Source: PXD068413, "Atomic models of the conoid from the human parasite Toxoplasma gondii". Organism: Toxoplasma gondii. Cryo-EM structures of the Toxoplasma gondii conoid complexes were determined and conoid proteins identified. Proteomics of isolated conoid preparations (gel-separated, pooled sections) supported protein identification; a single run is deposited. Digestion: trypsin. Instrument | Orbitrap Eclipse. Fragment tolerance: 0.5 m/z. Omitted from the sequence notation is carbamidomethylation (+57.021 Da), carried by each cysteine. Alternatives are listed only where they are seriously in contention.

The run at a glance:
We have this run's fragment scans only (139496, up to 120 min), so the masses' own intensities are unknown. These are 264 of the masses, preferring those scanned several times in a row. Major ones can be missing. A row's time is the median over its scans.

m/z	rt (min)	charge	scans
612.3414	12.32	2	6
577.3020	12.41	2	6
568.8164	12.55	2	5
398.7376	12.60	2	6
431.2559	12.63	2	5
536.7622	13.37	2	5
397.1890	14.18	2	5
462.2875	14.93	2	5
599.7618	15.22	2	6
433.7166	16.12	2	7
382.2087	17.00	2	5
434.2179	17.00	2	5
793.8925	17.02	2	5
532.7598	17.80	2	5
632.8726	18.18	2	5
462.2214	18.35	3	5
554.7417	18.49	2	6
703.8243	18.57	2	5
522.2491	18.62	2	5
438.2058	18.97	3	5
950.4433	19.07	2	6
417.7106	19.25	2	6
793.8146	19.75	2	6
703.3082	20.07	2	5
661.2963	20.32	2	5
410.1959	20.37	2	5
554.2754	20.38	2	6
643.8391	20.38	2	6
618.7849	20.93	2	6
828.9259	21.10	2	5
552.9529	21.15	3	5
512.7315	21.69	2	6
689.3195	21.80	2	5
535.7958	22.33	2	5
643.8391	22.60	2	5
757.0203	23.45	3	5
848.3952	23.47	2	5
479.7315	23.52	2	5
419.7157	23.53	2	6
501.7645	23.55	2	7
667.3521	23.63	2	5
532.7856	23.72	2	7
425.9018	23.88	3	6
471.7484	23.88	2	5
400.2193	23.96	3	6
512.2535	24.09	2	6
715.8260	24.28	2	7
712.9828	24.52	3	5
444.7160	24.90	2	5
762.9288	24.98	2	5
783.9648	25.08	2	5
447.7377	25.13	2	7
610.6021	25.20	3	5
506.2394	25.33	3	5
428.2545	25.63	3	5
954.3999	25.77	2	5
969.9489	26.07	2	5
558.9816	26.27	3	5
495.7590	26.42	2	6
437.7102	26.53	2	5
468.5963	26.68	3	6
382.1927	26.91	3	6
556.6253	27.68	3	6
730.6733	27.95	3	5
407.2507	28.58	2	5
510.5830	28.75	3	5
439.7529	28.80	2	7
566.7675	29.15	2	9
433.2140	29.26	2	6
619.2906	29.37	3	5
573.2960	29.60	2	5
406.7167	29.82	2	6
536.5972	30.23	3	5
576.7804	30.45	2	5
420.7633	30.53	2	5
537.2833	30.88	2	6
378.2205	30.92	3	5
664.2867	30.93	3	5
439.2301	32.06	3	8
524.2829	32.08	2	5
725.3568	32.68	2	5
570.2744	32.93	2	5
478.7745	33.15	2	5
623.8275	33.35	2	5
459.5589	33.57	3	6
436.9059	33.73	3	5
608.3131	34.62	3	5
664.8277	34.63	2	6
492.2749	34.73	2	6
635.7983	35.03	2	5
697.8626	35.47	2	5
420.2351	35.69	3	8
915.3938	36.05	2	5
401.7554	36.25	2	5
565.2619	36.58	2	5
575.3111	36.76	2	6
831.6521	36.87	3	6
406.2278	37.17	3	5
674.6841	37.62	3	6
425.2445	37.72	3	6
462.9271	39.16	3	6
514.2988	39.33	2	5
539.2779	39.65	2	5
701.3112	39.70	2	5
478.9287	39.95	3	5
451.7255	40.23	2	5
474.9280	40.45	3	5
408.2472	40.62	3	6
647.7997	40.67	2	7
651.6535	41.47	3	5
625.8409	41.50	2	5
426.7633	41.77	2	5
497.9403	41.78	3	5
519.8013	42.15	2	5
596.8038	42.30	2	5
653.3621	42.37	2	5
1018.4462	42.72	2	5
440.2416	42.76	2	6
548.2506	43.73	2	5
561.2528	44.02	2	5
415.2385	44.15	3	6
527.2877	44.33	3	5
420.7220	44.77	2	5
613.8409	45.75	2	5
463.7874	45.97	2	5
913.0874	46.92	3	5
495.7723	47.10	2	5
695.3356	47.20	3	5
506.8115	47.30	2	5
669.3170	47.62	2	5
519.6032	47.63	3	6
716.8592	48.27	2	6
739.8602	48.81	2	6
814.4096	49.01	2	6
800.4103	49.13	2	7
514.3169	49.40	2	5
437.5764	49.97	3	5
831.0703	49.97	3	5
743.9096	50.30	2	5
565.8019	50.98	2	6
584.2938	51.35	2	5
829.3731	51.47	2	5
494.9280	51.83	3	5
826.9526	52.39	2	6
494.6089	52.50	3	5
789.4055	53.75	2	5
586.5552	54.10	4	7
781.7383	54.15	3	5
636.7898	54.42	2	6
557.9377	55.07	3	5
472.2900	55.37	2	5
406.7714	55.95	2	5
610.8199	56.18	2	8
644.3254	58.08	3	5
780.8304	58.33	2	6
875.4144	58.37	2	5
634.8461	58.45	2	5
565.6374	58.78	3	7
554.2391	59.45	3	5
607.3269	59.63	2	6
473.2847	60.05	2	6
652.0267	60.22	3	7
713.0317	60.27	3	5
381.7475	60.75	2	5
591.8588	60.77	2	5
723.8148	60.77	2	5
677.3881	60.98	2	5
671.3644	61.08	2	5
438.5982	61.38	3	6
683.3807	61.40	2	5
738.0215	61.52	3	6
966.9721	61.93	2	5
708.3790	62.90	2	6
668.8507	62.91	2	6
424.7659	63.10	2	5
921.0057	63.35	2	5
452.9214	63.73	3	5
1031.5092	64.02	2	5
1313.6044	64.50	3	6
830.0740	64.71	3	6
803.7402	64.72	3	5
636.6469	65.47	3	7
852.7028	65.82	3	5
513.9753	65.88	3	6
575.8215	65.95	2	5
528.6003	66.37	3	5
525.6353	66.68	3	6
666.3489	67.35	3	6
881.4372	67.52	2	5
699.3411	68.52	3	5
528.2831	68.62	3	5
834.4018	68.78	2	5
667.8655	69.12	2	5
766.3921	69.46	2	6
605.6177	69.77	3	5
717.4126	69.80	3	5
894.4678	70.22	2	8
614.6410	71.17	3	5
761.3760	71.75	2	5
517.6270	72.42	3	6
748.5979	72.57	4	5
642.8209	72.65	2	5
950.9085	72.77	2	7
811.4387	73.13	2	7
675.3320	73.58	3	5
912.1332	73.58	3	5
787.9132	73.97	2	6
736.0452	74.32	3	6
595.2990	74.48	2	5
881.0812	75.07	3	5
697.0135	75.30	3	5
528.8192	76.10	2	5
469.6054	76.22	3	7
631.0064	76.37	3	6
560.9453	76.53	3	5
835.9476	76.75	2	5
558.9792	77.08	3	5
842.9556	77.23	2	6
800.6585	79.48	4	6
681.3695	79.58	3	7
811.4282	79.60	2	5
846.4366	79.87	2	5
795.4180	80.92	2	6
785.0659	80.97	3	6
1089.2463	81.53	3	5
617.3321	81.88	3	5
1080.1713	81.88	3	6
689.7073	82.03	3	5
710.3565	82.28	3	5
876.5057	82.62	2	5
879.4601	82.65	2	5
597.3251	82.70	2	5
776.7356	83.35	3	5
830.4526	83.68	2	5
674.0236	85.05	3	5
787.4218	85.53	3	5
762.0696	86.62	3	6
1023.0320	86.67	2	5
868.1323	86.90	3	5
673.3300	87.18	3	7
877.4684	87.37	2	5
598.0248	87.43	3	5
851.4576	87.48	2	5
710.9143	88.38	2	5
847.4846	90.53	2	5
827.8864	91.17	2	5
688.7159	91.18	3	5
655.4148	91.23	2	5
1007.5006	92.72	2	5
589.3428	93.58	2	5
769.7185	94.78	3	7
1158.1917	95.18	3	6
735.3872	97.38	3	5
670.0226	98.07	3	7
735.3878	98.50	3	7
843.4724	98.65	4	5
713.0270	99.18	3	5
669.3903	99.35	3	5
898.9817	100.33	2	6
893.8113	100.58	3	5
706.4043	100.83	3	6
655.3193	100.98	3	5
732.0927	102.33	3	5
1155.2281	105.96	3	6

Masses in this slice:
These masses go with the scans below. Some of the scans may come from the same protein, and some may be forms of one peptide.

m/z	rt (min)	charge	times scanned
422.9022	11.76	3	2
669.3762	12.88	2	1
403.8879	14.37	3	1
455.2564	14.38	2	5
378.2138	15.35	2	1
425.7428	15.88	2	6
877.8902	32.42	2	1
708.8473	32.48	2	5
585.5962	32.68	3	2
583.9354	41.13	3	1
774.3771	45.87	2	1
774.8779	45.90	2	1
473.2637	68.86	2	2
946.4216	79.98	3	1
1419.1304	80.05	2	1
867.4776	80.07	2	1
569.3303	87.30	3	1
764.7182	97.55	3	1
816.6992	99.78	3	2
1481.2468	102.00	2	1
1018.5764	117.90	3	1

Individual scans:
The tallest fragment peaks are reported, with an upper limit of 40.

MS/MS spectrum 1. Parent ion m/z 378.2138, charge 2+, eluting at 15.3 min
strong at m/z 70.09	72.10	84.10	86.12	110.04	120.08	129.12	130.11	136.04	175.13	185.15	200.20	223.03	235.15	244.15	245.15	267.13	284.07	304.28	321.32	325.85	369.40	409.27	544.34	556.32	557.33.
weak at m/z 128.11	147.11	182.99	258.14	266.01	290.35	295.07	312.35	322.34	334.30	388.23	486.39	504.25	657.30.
Potential peptides: unknown

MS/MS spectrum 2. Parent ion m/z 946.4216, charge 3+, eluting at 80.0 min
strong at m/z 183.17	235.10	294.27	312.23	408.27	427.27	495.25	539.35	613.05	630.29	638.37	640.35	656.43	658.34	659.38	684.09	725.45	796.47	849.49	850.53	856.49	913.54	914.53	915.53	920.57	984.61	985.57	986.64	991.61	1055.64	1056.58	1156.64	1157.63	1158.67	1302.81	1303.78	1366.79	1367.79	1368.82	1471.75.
Potential peptides:
  M[Oxidation]SPYYPAEETGASAPLTAAGSMVMGGM[Oxidation]K: 85%
Protein: Glideosome-associated protein with multiple-membrane spans GAPM3 (TGME49_271970, S8G9V3)
Marked peaks: 294.27 = y2+, 408.27 = y4+, 539.35 = y5+, 638.37 = y6+, 856.49 = y8+, 913.54 = y9+, 984.61 = y10+, 1055.64 = y11+, 1156.64 = y12+, 1366.79 = y14+, 684.09 = y14++, 235.10 = b2+, 495.25 = b4+, 658.34 = b5+, 1471.75 = b14+, 991.61 = b20++, 640.35 = b5-H2O+, 659.38 = b5+ isotope, 914.53 = y9+ isotope, 985.57 = y10+ isotope, 1367.79 = y14+ isotope

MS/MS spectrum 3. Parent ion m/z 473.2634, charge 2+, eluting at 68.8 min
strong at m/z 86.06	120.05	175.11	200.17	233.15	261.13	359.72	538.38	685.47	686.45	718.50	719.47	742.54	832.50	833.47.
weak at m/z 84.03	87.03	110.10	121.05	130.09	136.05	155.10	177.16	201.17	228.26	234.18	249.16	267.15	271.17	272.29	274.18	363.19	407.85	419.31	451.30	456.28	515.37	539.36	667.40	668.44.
Potential peptides:
  IFFSYIR: 85%
Protein: Glideosome-associated protein with multiple-membrane spans GAPM3 (TGME49_271970, S8G9V3)
Marked peaks: 175.11 = y1+, 451.30 = y3+, 538.38 = y4+, 685.47 = y5+, 832.50 = y6+, 261.13 = b2+, 271.17 = y2-NH3+, 667.40 = y5-H2O+, 668.44 = y5-NH3+, 233.15 = a2+, 120.05 = Imm-F, 136.05 = Imm-Y, 539.36 = y4+ isotope, 686.45 = y5+ isotope, 833.47 = y6+ isotope

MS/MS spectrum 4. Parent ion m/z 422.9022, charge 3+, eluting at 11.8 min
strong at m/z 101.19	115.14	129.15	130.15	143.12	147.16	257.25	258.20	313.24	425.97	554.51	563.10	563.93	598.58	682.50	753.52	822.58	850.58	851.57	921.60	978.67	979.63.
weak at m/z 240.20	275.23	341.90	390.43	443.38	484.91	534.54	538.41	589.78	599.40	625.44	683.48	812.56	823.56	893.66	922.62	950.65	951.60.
Potential peptides:
  AAGVRPQSGPAQK: 99%
Protein: Ribosomal protein RPL24 (TGRH88_028180, A0A7J6K9H7)
Marked peaks: 147.16 = y1+, 275.23 = y2+, 443.38 = y4+, 812.56 = y8+, 484.91 = y9++, 534.54 = y10++, 563.10 = y11++, 598.58 = y12++, 143.12 = b2+, 921.60 = b10+, 129.15 = y1-H2O+, 257.25 = y2-H2O+, 258.20 = y2-NH3+, 950.65 = y9-H2O+, 115.14 = a2+, 922.62 = b10+ isotope

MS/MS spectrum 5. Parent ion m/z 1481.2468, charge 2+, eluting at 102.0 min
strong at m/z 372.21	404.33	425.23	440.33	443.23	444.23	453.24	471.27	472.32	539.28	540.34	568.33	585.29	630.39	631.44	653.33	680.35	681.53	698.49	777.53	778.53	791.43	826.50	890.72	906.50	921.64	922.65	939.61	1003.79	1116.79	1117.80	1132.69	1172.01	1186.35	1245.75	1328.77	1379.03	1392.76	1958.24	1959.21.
Potential peptides: not identified

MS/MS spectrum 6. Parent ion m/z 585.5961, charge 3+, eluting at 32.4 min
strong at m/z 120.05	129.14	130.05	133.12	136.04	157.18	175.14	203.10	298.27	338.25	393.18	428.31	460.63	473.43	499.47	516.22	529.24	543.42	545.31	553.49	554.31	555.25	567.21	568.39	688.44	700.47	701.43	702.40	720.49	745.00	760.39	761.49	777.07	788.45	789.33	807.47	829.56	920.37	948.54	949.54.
Potential peptides:
  TTIKTDM[Oxidation]CSFSEYR: 99%
Protein: Ribosomal protein RPL24 (TGRH88_028180, A0A7J6K9H7)
Marked peaks: 175.14 = y1+, 338.25 = y2+, 554.31 = y4+, 701.43 = y5+, 788.45 = y6+, 948.54 = y7+, 720.49 = y11++, 777.07 = y12++, 203.10 = b2+, 545.31 = b5+, 807.47 = b7+, 157.18 = y1-H2O+, 298.27 = b3-H2O+, 700.47 = b12-H2O++, 120.05 = Imm-F, 136.04 = Imm-Y, 555.25 = y4+ isotope, 702.40 = y5+ isotope, 789.33 = y6+ isotope

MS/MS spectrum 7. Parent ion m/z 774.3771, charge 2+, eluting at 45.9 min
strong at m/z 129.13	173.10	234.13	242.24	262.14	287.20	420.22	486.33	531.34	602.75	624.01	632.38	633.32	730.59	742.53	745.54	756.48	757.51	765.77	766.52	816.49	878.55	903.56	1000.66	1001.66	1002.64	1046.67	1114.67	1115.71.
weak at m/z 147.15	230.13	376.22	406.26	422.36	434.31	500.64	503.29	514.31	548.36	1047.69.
Potential peptides:
  TANFNPSALPDGSTR: 99%
Protein: Uncharacterized protein (TGME49_312390, A0A125YYT2)
Marked peaks: 420.22 = y4+, 632.38 = y6+, 745.54 = y7+, 816.49 = y8+, 903.56 = y9+, 1000.66 = y10+, 1114.67 = y11+, 173.10 = b2+, 287.20 = b3+, 434.31 = b4+, 548.36 = b5+, 531.34 = b5-NH3+, 406.26 = a4+, 765.77 = parent-H2O++, 633.32 = y6+ isotope, 1001.66 = y10+ isotope, 1115.71 = y11+ isotope

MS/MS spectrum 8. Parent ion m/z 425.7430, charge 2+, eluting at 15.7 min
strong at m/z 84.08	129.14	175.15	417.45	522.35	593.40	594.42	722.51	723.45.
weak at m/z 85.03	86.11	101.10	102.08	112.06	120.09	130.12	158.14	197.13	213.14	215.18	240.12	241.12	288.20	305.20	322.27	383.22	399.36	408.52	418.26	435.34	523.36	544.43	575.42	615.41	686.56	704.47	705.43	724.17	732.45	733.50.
Potential peptides:
  KEASLFR: 99%
Protein: Ribosomal protein RPL24 (TGRH88_028180, A0A7J6K9H7)
Marked peaks: 175.15 = y1+, 322.27 = y2+, 435.34 = y3+, 522.35 = y4+, 593.40 = y5+, 722.51 = y6+, 158.14 = y1-NH3+, 305.20 = y2-NH3+, 575.42 = y5-H2O+, 704.47 = y6-H2O+, 240.12 = b2-H2O+, 399.36 = b4-NH3+, 101.10 = a1+, 86.11 = Imm-L/I, 120.09 = Imm-F, 523.36 = y4+ isotope, 594.42 = y5+ isotope, 723.45 = y6+ isotope

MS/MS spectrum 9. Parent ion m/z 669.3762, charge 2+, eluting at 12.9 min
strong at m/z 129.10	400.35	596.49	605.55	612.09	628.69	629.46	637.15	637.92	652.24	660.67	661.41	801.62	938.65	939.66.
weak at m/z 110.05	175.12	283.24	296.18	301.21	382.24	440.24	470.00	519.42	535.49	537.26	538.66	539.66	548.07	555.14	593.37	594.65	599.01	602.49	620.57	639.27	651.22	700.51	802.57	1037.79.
Potential peptides:
  DGKVHTFIHRK: 99%
Protein: Ribosomal protein RPL24 (TGRH88_028180, A0A7J6K9H7)
Marked peaks: 440.24 = y3+, 700.51 = y5+, 801.62 = y6+, 938.65 = y7+, 470.00 = y7++, 1037.79 = y8+, 612.09 = y10++, 301.21 = b3+, 400.35 = b4+, 537.26 = b5+, 596.49 = b10++, 129.10 = y1-H2O+, 535.49 = y4-H2O+, 283.24 = b3-H2O+, 382.24 = b4-H2O+, 620.57 = b6-H2O+, 519.42 = b5-H2O+ or y8++, 660.67 = parent-H2O++, 110.05 = Imm-H, 802.57 = y6+ isotope, 939.66 = y7+ isotope

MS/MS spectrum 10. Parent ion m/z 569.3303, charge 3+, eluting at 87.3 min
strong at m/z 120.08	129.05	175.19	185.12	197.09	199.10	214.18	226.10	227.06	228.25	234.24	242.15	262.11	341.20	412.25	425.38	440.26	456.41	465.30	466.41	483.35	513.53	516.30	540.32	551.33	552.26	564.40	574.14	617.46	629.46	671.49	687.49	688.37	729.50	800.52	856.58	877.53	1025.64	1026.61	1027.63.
Potential peptides:
  QILQVVPQLFDLHR: 99%
Protein: U3 small nucleolar RNA-associated protein 6 protein (TGME49_253520, S8GIZ1)
Marked peaks: 175.19 = y1+, 425.38 = y3+, 540.32 = y4+, 687.49 = y5+, 800.52 = y6+, 1025.64 = y8+, 513.53 = y8++, 242.15 = b2+, 483.35 = b4+, 466.41 = b4-NH3+, 564.40 = b5-H2O+, 214.18 = a2+, 120.08 = Imm-F

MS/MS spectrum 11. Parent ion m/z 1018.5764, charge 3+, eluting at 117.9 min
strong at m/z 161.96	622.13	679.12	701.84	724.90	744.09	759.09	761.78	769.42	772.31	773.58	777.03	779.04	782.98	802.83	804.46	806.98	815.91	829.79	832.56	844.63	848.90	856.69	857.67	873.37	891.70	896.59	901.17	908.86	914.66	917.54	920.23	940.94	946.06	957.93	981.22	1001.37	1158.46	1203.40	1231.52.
Potential peptides: unassigned

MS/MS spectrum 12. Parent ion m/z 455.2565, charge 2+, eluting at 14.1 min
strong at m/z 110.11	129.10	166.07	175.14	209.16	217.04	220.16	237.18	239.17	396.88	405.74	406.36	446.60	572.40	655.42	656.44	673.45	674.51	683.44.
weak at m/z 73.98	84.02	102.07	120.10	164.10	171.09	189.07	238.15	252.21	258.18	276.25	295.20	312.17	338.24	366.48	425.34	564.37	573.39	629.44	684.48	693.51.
Potential peptides:
  VHTFIHR: 99%
Protein: Ribosomal protein RPL24 (TGRH88_028180, A0A7J6K9H7)
Marked peaks: 175.14 = y1+, 312.17 = y2+, 425.34 = y3+, 572.40 = y4+, 673.45 = y5+, 405.74 = y6++, 237.18 = b2+, 338.24 = b3+, 295.20 = y2-NH3+, 655.42 = y5-H2O+, 220.16 = b2-NH3+, 209.16 = a2+, 446.60 = parent-H2O++, 110.11 = Imm-H, 120.10 = Imm-F, 573.39 = y4+ isotope, 674.51 = y5+ isotope

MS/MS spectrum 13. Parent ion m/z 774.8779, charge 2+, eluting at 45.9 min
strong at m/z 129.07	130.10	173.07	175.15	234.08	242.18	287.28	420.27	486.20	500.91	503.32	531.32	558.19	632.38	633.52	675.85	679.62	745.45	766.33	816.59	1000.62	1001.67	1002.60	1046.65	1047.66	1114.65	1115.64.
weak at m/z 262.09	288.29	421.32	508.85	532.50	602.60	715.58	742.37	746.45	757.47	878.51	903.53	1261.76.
Potential peptides:
  TANFNPSALPDGSTR isolated at M+1: 99%
Protein: Uncharacterized protein (TGME49_312390, A0A125YYT2)
Marked peaks: 175.15 = y1+, 420.27 = y4+, 632.38 = y6+, 745.45 = y7+, 816.59 = y8+, 903.53 = y9+, 1000.62 = y10+, 500.91 = y10++, 1114.65 = y11+, 1261.76 = y12+, 173.07 = b2+, 287.28 = b3+, 531.32 = b5-NH3+, 633.52 = y6+ isotope, 746.45 = y7+ isotope, 1001.67 = y10+ isotope, 1115.64 = y11+ isotope

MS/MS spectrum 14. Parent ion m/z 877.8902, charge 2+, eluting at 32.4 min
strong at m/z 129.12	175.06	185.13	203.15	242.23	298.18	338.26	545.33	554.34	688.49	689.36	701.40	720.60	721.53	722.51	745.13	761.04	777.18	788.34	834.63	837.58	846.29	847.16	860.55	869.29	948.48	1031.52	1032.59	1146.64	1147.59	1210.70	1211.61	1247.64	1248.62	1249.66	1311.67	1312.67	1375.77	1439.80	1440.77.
The same neutral mass as scan 6, at another charge and at about the same time. Recurring here: that scan's b5+, y2+, y4+, y5+, y6+, y7+, y11++ and y12++.
Potential peptides:
  TTIKTDM[Oxidation]CSFSEYR: 99%
Protein: Ribosomal protein RPL24 (TGRH88_028180, A0A7J6K9H7)
Marked peaks: 338.26 = y2+, 554.34 = y4+, 701.40 = y5+, 788.34 = y6+, 948.48 = y7+, 1210.70 = y9+, 1311.67 = y10+, 1439.80 = y11+, 720.60 = y11++, 777.18 = y12++, 203.15 = b2+, 545.33 = b5+, 185.13 = b2-H2O+, 298.18 = b3-H2O+, 175.06 = y1+ or a2+, 869.29 = parent-H2O++, 1211.61 = y9+ isotope, 1312.67 = y10+ isotope, 1440.77 = y11+ isotope

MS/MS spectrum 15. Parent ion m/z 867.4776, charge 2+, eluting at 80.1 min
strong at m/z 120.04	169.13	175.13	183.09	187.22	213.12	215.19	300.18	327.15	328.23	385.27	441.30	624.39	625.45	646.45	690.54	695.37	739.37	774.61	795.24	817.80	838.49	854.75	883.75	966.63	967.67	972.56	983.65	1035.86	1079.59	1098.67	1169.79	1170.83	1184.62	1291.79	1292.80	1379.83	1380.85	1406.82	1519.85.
Potential peptides:
  VSPAPLADENELLPLR: 99%
Protein: Uncharacterized protein (TGME49_310170, A0A125YTK4)
Marked peaks: 175.13 = y1+, 385.27 = y3+, 854.75 = y7+, 983.65 = y8+, 1098.67 = y9+, 1169.79 = y10+, 1379.83 = y12+, 690.54 = y12++, 774.61 = y14++, 187.22 = b2+, 169.13 = b2-H2O+, 327.15 = a4+, 966.63 = y8-NH3+ or a10+, 1170.83 = y10+ isotope, 1380.85 = y12+ isotope

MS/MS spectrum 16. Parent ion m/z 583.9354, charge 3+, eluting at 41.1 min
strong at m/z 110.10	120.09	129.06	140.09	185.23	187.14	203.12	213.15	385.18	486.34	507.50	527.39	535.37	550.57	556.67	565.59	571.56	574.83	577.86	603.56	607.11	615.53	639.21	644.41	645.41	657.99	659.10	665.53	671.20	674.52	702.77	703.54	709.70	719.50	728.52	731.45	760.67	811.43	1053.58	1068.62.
Potential peptides: unassigned

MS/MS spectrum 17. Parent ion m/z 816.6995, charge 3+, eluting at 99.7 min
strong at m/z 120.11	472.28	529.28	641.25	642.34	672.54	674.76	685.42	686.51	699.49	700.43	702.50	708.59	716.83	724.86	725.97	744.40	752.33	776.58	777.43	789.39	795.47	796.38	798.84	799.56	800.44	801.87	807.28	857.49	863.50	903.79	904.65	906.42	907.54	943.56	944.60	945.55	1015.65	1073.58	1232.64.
Potential peptides:
  GPCVDLPGFLCCGASGN[Deamidated]SYFLR: 85%
Protein: Glideosome-associated protein with multiple-membrane spans GAPM3 (TGME49_271970, S8G9V3)
Marked peaks: 685.42 = y5+, 800.44 = y6+, 857.49 = y7+, 944.60 = y8+, 1015.65 = y9+, 1232.64 = y11+, 529.28 = b5+, 642.34 = b6+, 943.56 = b9+, 708.59 = b13-H2O++, 120.11 = Imm-F, 945.55 = y8+ isotope

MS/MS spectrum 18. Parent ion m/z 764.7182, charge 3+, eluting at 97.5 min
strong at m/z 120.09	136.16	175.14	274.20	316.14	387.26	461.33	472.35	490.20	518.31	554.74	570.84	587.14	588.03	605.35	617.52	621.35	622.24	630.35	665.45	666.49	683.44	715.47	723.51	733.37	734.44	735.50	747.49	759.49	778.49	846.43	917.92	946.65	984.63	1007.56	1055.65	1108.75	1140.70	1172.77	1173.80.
Potential peptides: unknown

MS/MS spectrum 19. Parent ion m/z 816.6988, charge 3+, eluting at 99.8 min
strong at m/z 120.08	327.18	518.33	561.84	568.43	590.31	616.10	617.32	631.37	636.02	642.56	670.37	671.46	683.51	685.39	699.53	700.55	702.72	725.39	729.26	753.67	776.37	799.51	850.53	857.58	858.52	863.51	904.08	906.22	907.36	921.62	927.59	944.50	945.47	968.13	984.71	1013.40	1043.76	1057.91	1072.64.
The same precursor as scan 17 and at about the same time. Recurring here: scan 17's b6+, y5+, y7+ and y8+.
Potential peptides:
  GPCVDLPGFLCCGASGN[Deamidated]SYFLR: 80%
Protein: Glideosome-associated protein with multiple-membrane spans GAPM3 (TGME49_271970, S8G9V3), if the peptide is right
Marked peaks: 685.39 = y5+, 857.58 = y7+, 944.50 = y8+, 1072.64 = y10+, 753.67 = y13++, 904.08 = y16++, 642.56 = b6+, 120.08 = Imm-F, 858.52 = y7+ isotope, 945.47 = y8+ isotope

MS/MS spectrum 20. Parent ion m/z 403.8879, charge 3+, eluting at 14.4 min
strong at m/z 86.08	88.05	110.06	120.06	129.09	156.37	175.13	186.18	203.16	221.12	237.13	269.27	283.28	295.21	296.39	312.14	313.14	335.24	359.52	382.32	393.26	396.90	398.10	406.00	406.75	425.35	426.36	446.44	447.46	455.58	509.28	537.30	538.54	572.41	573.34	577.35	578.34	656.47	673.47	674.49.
Relative to scan 9, this peptide measures about 128.10 Da lighter. The peaks in common include that scan's b5+. Shifted by that mass, divided by the ion's charge: that scan's y3+ to 312.14 (y2+ here), y5+ to 572.41 (y4+ here), y6+ to 673.47 (y5+ here), y7++ to 406.00 (y6++ here).
Potential peptides:
  DGKVHTFIHR: 99%
Protein: Ribosomal protein RPL24 (TGRH88_028180, A0A7J6K9H7)
Marked peaks: 175.13 = y1+, 312.14 = y2+, 425.35 = y3+, 572.41 = y4+, 673.47 = y5+, 406.00 = y6++, 455.58 = y7++, 537.30 = b5+, 269.27 = b5++, 393.26 = b7++, 283.28 = b3-H2O+, 382.32 = b4-H2O+, 88.05 = a1+ or y1++, 86.08 = Imm-L/I, 110.06 = Imm-H, 120.06 = Imm-F, 426.36 = y3+ isotope, 573.34 = y4+ isotope, 674.49 = y5+ isotope

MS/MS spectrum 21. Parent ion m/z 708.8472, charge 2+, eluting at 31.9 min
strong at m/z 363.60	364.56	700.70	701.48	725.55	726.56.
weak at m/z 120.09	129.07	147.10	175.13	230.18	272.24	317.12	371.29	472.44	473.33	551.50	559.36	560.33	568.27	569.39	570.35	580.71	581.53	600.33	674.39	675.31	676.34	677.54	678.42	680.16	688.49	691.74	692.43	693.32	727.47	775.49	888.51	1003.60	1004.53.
Potential peptides:
  QEGFDDPRPSLR: 90%
Protein: Glideosome-associated protein with multiple-membrane spans GAPM3 (TGME49_271970, S8G9V3)
Marked peaks: 175.13 = y1+, 472.44 = y4+, 725.55 = y6+, 363.60 = y6++, 580.71 = y10++, 692.43 = b6+, 559.36 = b5-H2O+, 674.39 = b6-H2O+, 675.31 = b6-NH3+, 230.18 = a2+, 120.09 = Imm-F, 676.34 = b6-NH3+ isotope

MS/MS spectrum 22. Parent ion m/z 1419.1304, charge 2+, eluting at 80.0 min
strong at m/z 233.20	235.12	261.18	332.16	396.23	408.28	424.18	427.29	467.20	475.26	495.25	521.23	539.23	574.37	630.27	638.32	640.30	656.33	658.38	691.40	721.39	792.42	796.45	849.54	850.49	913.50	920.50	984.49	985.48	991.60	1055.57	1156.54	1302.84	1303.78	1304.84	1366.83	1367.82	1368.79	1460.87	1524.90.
Same neutral mass as scan 2, in a different charge state and at about the same time. Recurring here: that scan's y4+, y5+, y6+, y9+, y10+, y11+, y12+ and y14+.
Potential peptides:
  M[Oxidation]SPYYPAEETGASAPLTAAGSMVMGGM[Oxidation]K: 80%
  M[Oxidation]SPYYPAEETGASAPLTAAGSMVM[Oxidation]GGMK: 10%
Protein: Glideosome-associated protein with multiple-membrane spans GAPM3 (TGME49_271970, S8G9V3)
Marked peaks (best match): 408.28 = y4+, 539.23 = y5+, 638.32 = y6+, 913.50 = y9+, 984.49 = y10+, 1055.57 = y11+, 1156.54 = y12+, 1366.83 = y14+, 1524.90 = y16+, 235.12 = b2+, 332.16 = b3+, 495.25 = b4+, 658.38 = b5+, 521.23 = y5-H2O+, 640.30 = b5-H2O+, 985.48 = y10+ isotope, 1367.82 = y14+ isotope

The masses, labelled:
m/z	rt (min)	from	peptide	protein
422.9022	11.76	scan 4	AAGVRPQSGPAQK	Ribosomal protein RPL24 (A0A7J6K9H7)
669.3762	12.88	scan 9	DGKVHTFIHRK	Ribosomal protein RPL24 (A0A7J6K9H7)
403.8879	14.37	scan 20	DGKVHTFIHR	Ribosomal protein RPL24 (A0A7J6K9H7)
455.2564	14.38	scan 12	VHTFIHR	Ribosomal protein RPL24 (A0A7J6K9H7)
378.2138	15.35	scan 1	unassigned	-
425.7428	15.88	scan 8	KEASLFR	Ribosomal protein RPL24 (A0A7J6K9H7)
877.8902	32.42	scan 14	TTIKTDM[Oxidation]CSFSEYR	Ribosomal protein RPL24 (A0A7J6K9H7)
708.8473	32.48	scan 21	QEGFDDPRPSLR	Glideosome-associated protein with multiple-membrane spans GAPM3 (S8G9V3)
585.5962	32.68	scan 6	TTIKTDM[Oxidation]CSFSEYR	Ribosomal protein RPL24 (A0A7J6K9H7)
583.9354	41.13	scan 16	unassigned	-
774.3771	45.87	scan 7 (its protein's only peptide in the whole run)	TANFNPSALPDGSTR	Uncharacterized protein (A0A125YYT2) (rests on one peptide)
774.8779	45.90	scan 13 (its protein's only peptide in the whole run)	TANFNPSALPDGSTR isolated at M+1	Uncharacterized protein (A0A125YYT2) (rests on one peptide)
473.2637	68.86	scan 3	IFFSYIR	Glideosome-associated protein with multiple-membrane spans GAPM3 (S8G9V3)
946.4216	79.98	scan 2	M[Oxidation]SPYYPAEETGASAPLTAAGSMVMGGM[Oxidation]K	Glideosome-associated protein with multiple-membrane spans GAPM3 (S8G9V3)
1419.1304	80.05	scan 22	M[Oxidation]SPYYPAEETGASAPLTAAGSMVMGGM[Oxidation]K (site uncertain)	Glideosome-associated protein with multiple-membrane spans GAPM3 (S8G9V3)
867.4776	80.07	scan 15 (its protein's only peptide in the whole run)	VSPAPLADENELLPLR	Uncharacterized protein (A0A125YTK4) (rests on one peptide)
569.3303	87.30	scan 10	QILQVVPQLFDLHR	U3 small nucleolar RNA-associated protein 6 protein (S8GIZ1)
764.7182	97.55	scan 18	unassigned	-
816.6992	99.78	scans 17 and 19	GPCVDLPGFLCCGASGN[Deamidated]SYFLR	Glideosome-associated protein with multiple-membrane spans GAPM3 (S8G9V3)
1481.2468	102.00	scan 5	unassigned	-
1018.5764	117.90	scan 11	unassigned	-

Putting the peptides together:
- Scans 2, 3, 17, 21 and 22: 4 peptides of Glideosome-associated protein with multiple-membrane spans GAPM3 (TGME49_271970, S8G9V3). These scans cover residues 7-40, 166-172 and 276-303 of its 310 residues. Scan 19 may belong here too.
- Scans 4, 6, 8, 9, 12, 14 and 20: 6 peptides of Ribosomal protein RPL24 (TGRH88_028180, A0A7J6K9H7). These scans cover residues 6-19, 32-48 and 128-140 of its 155 residues.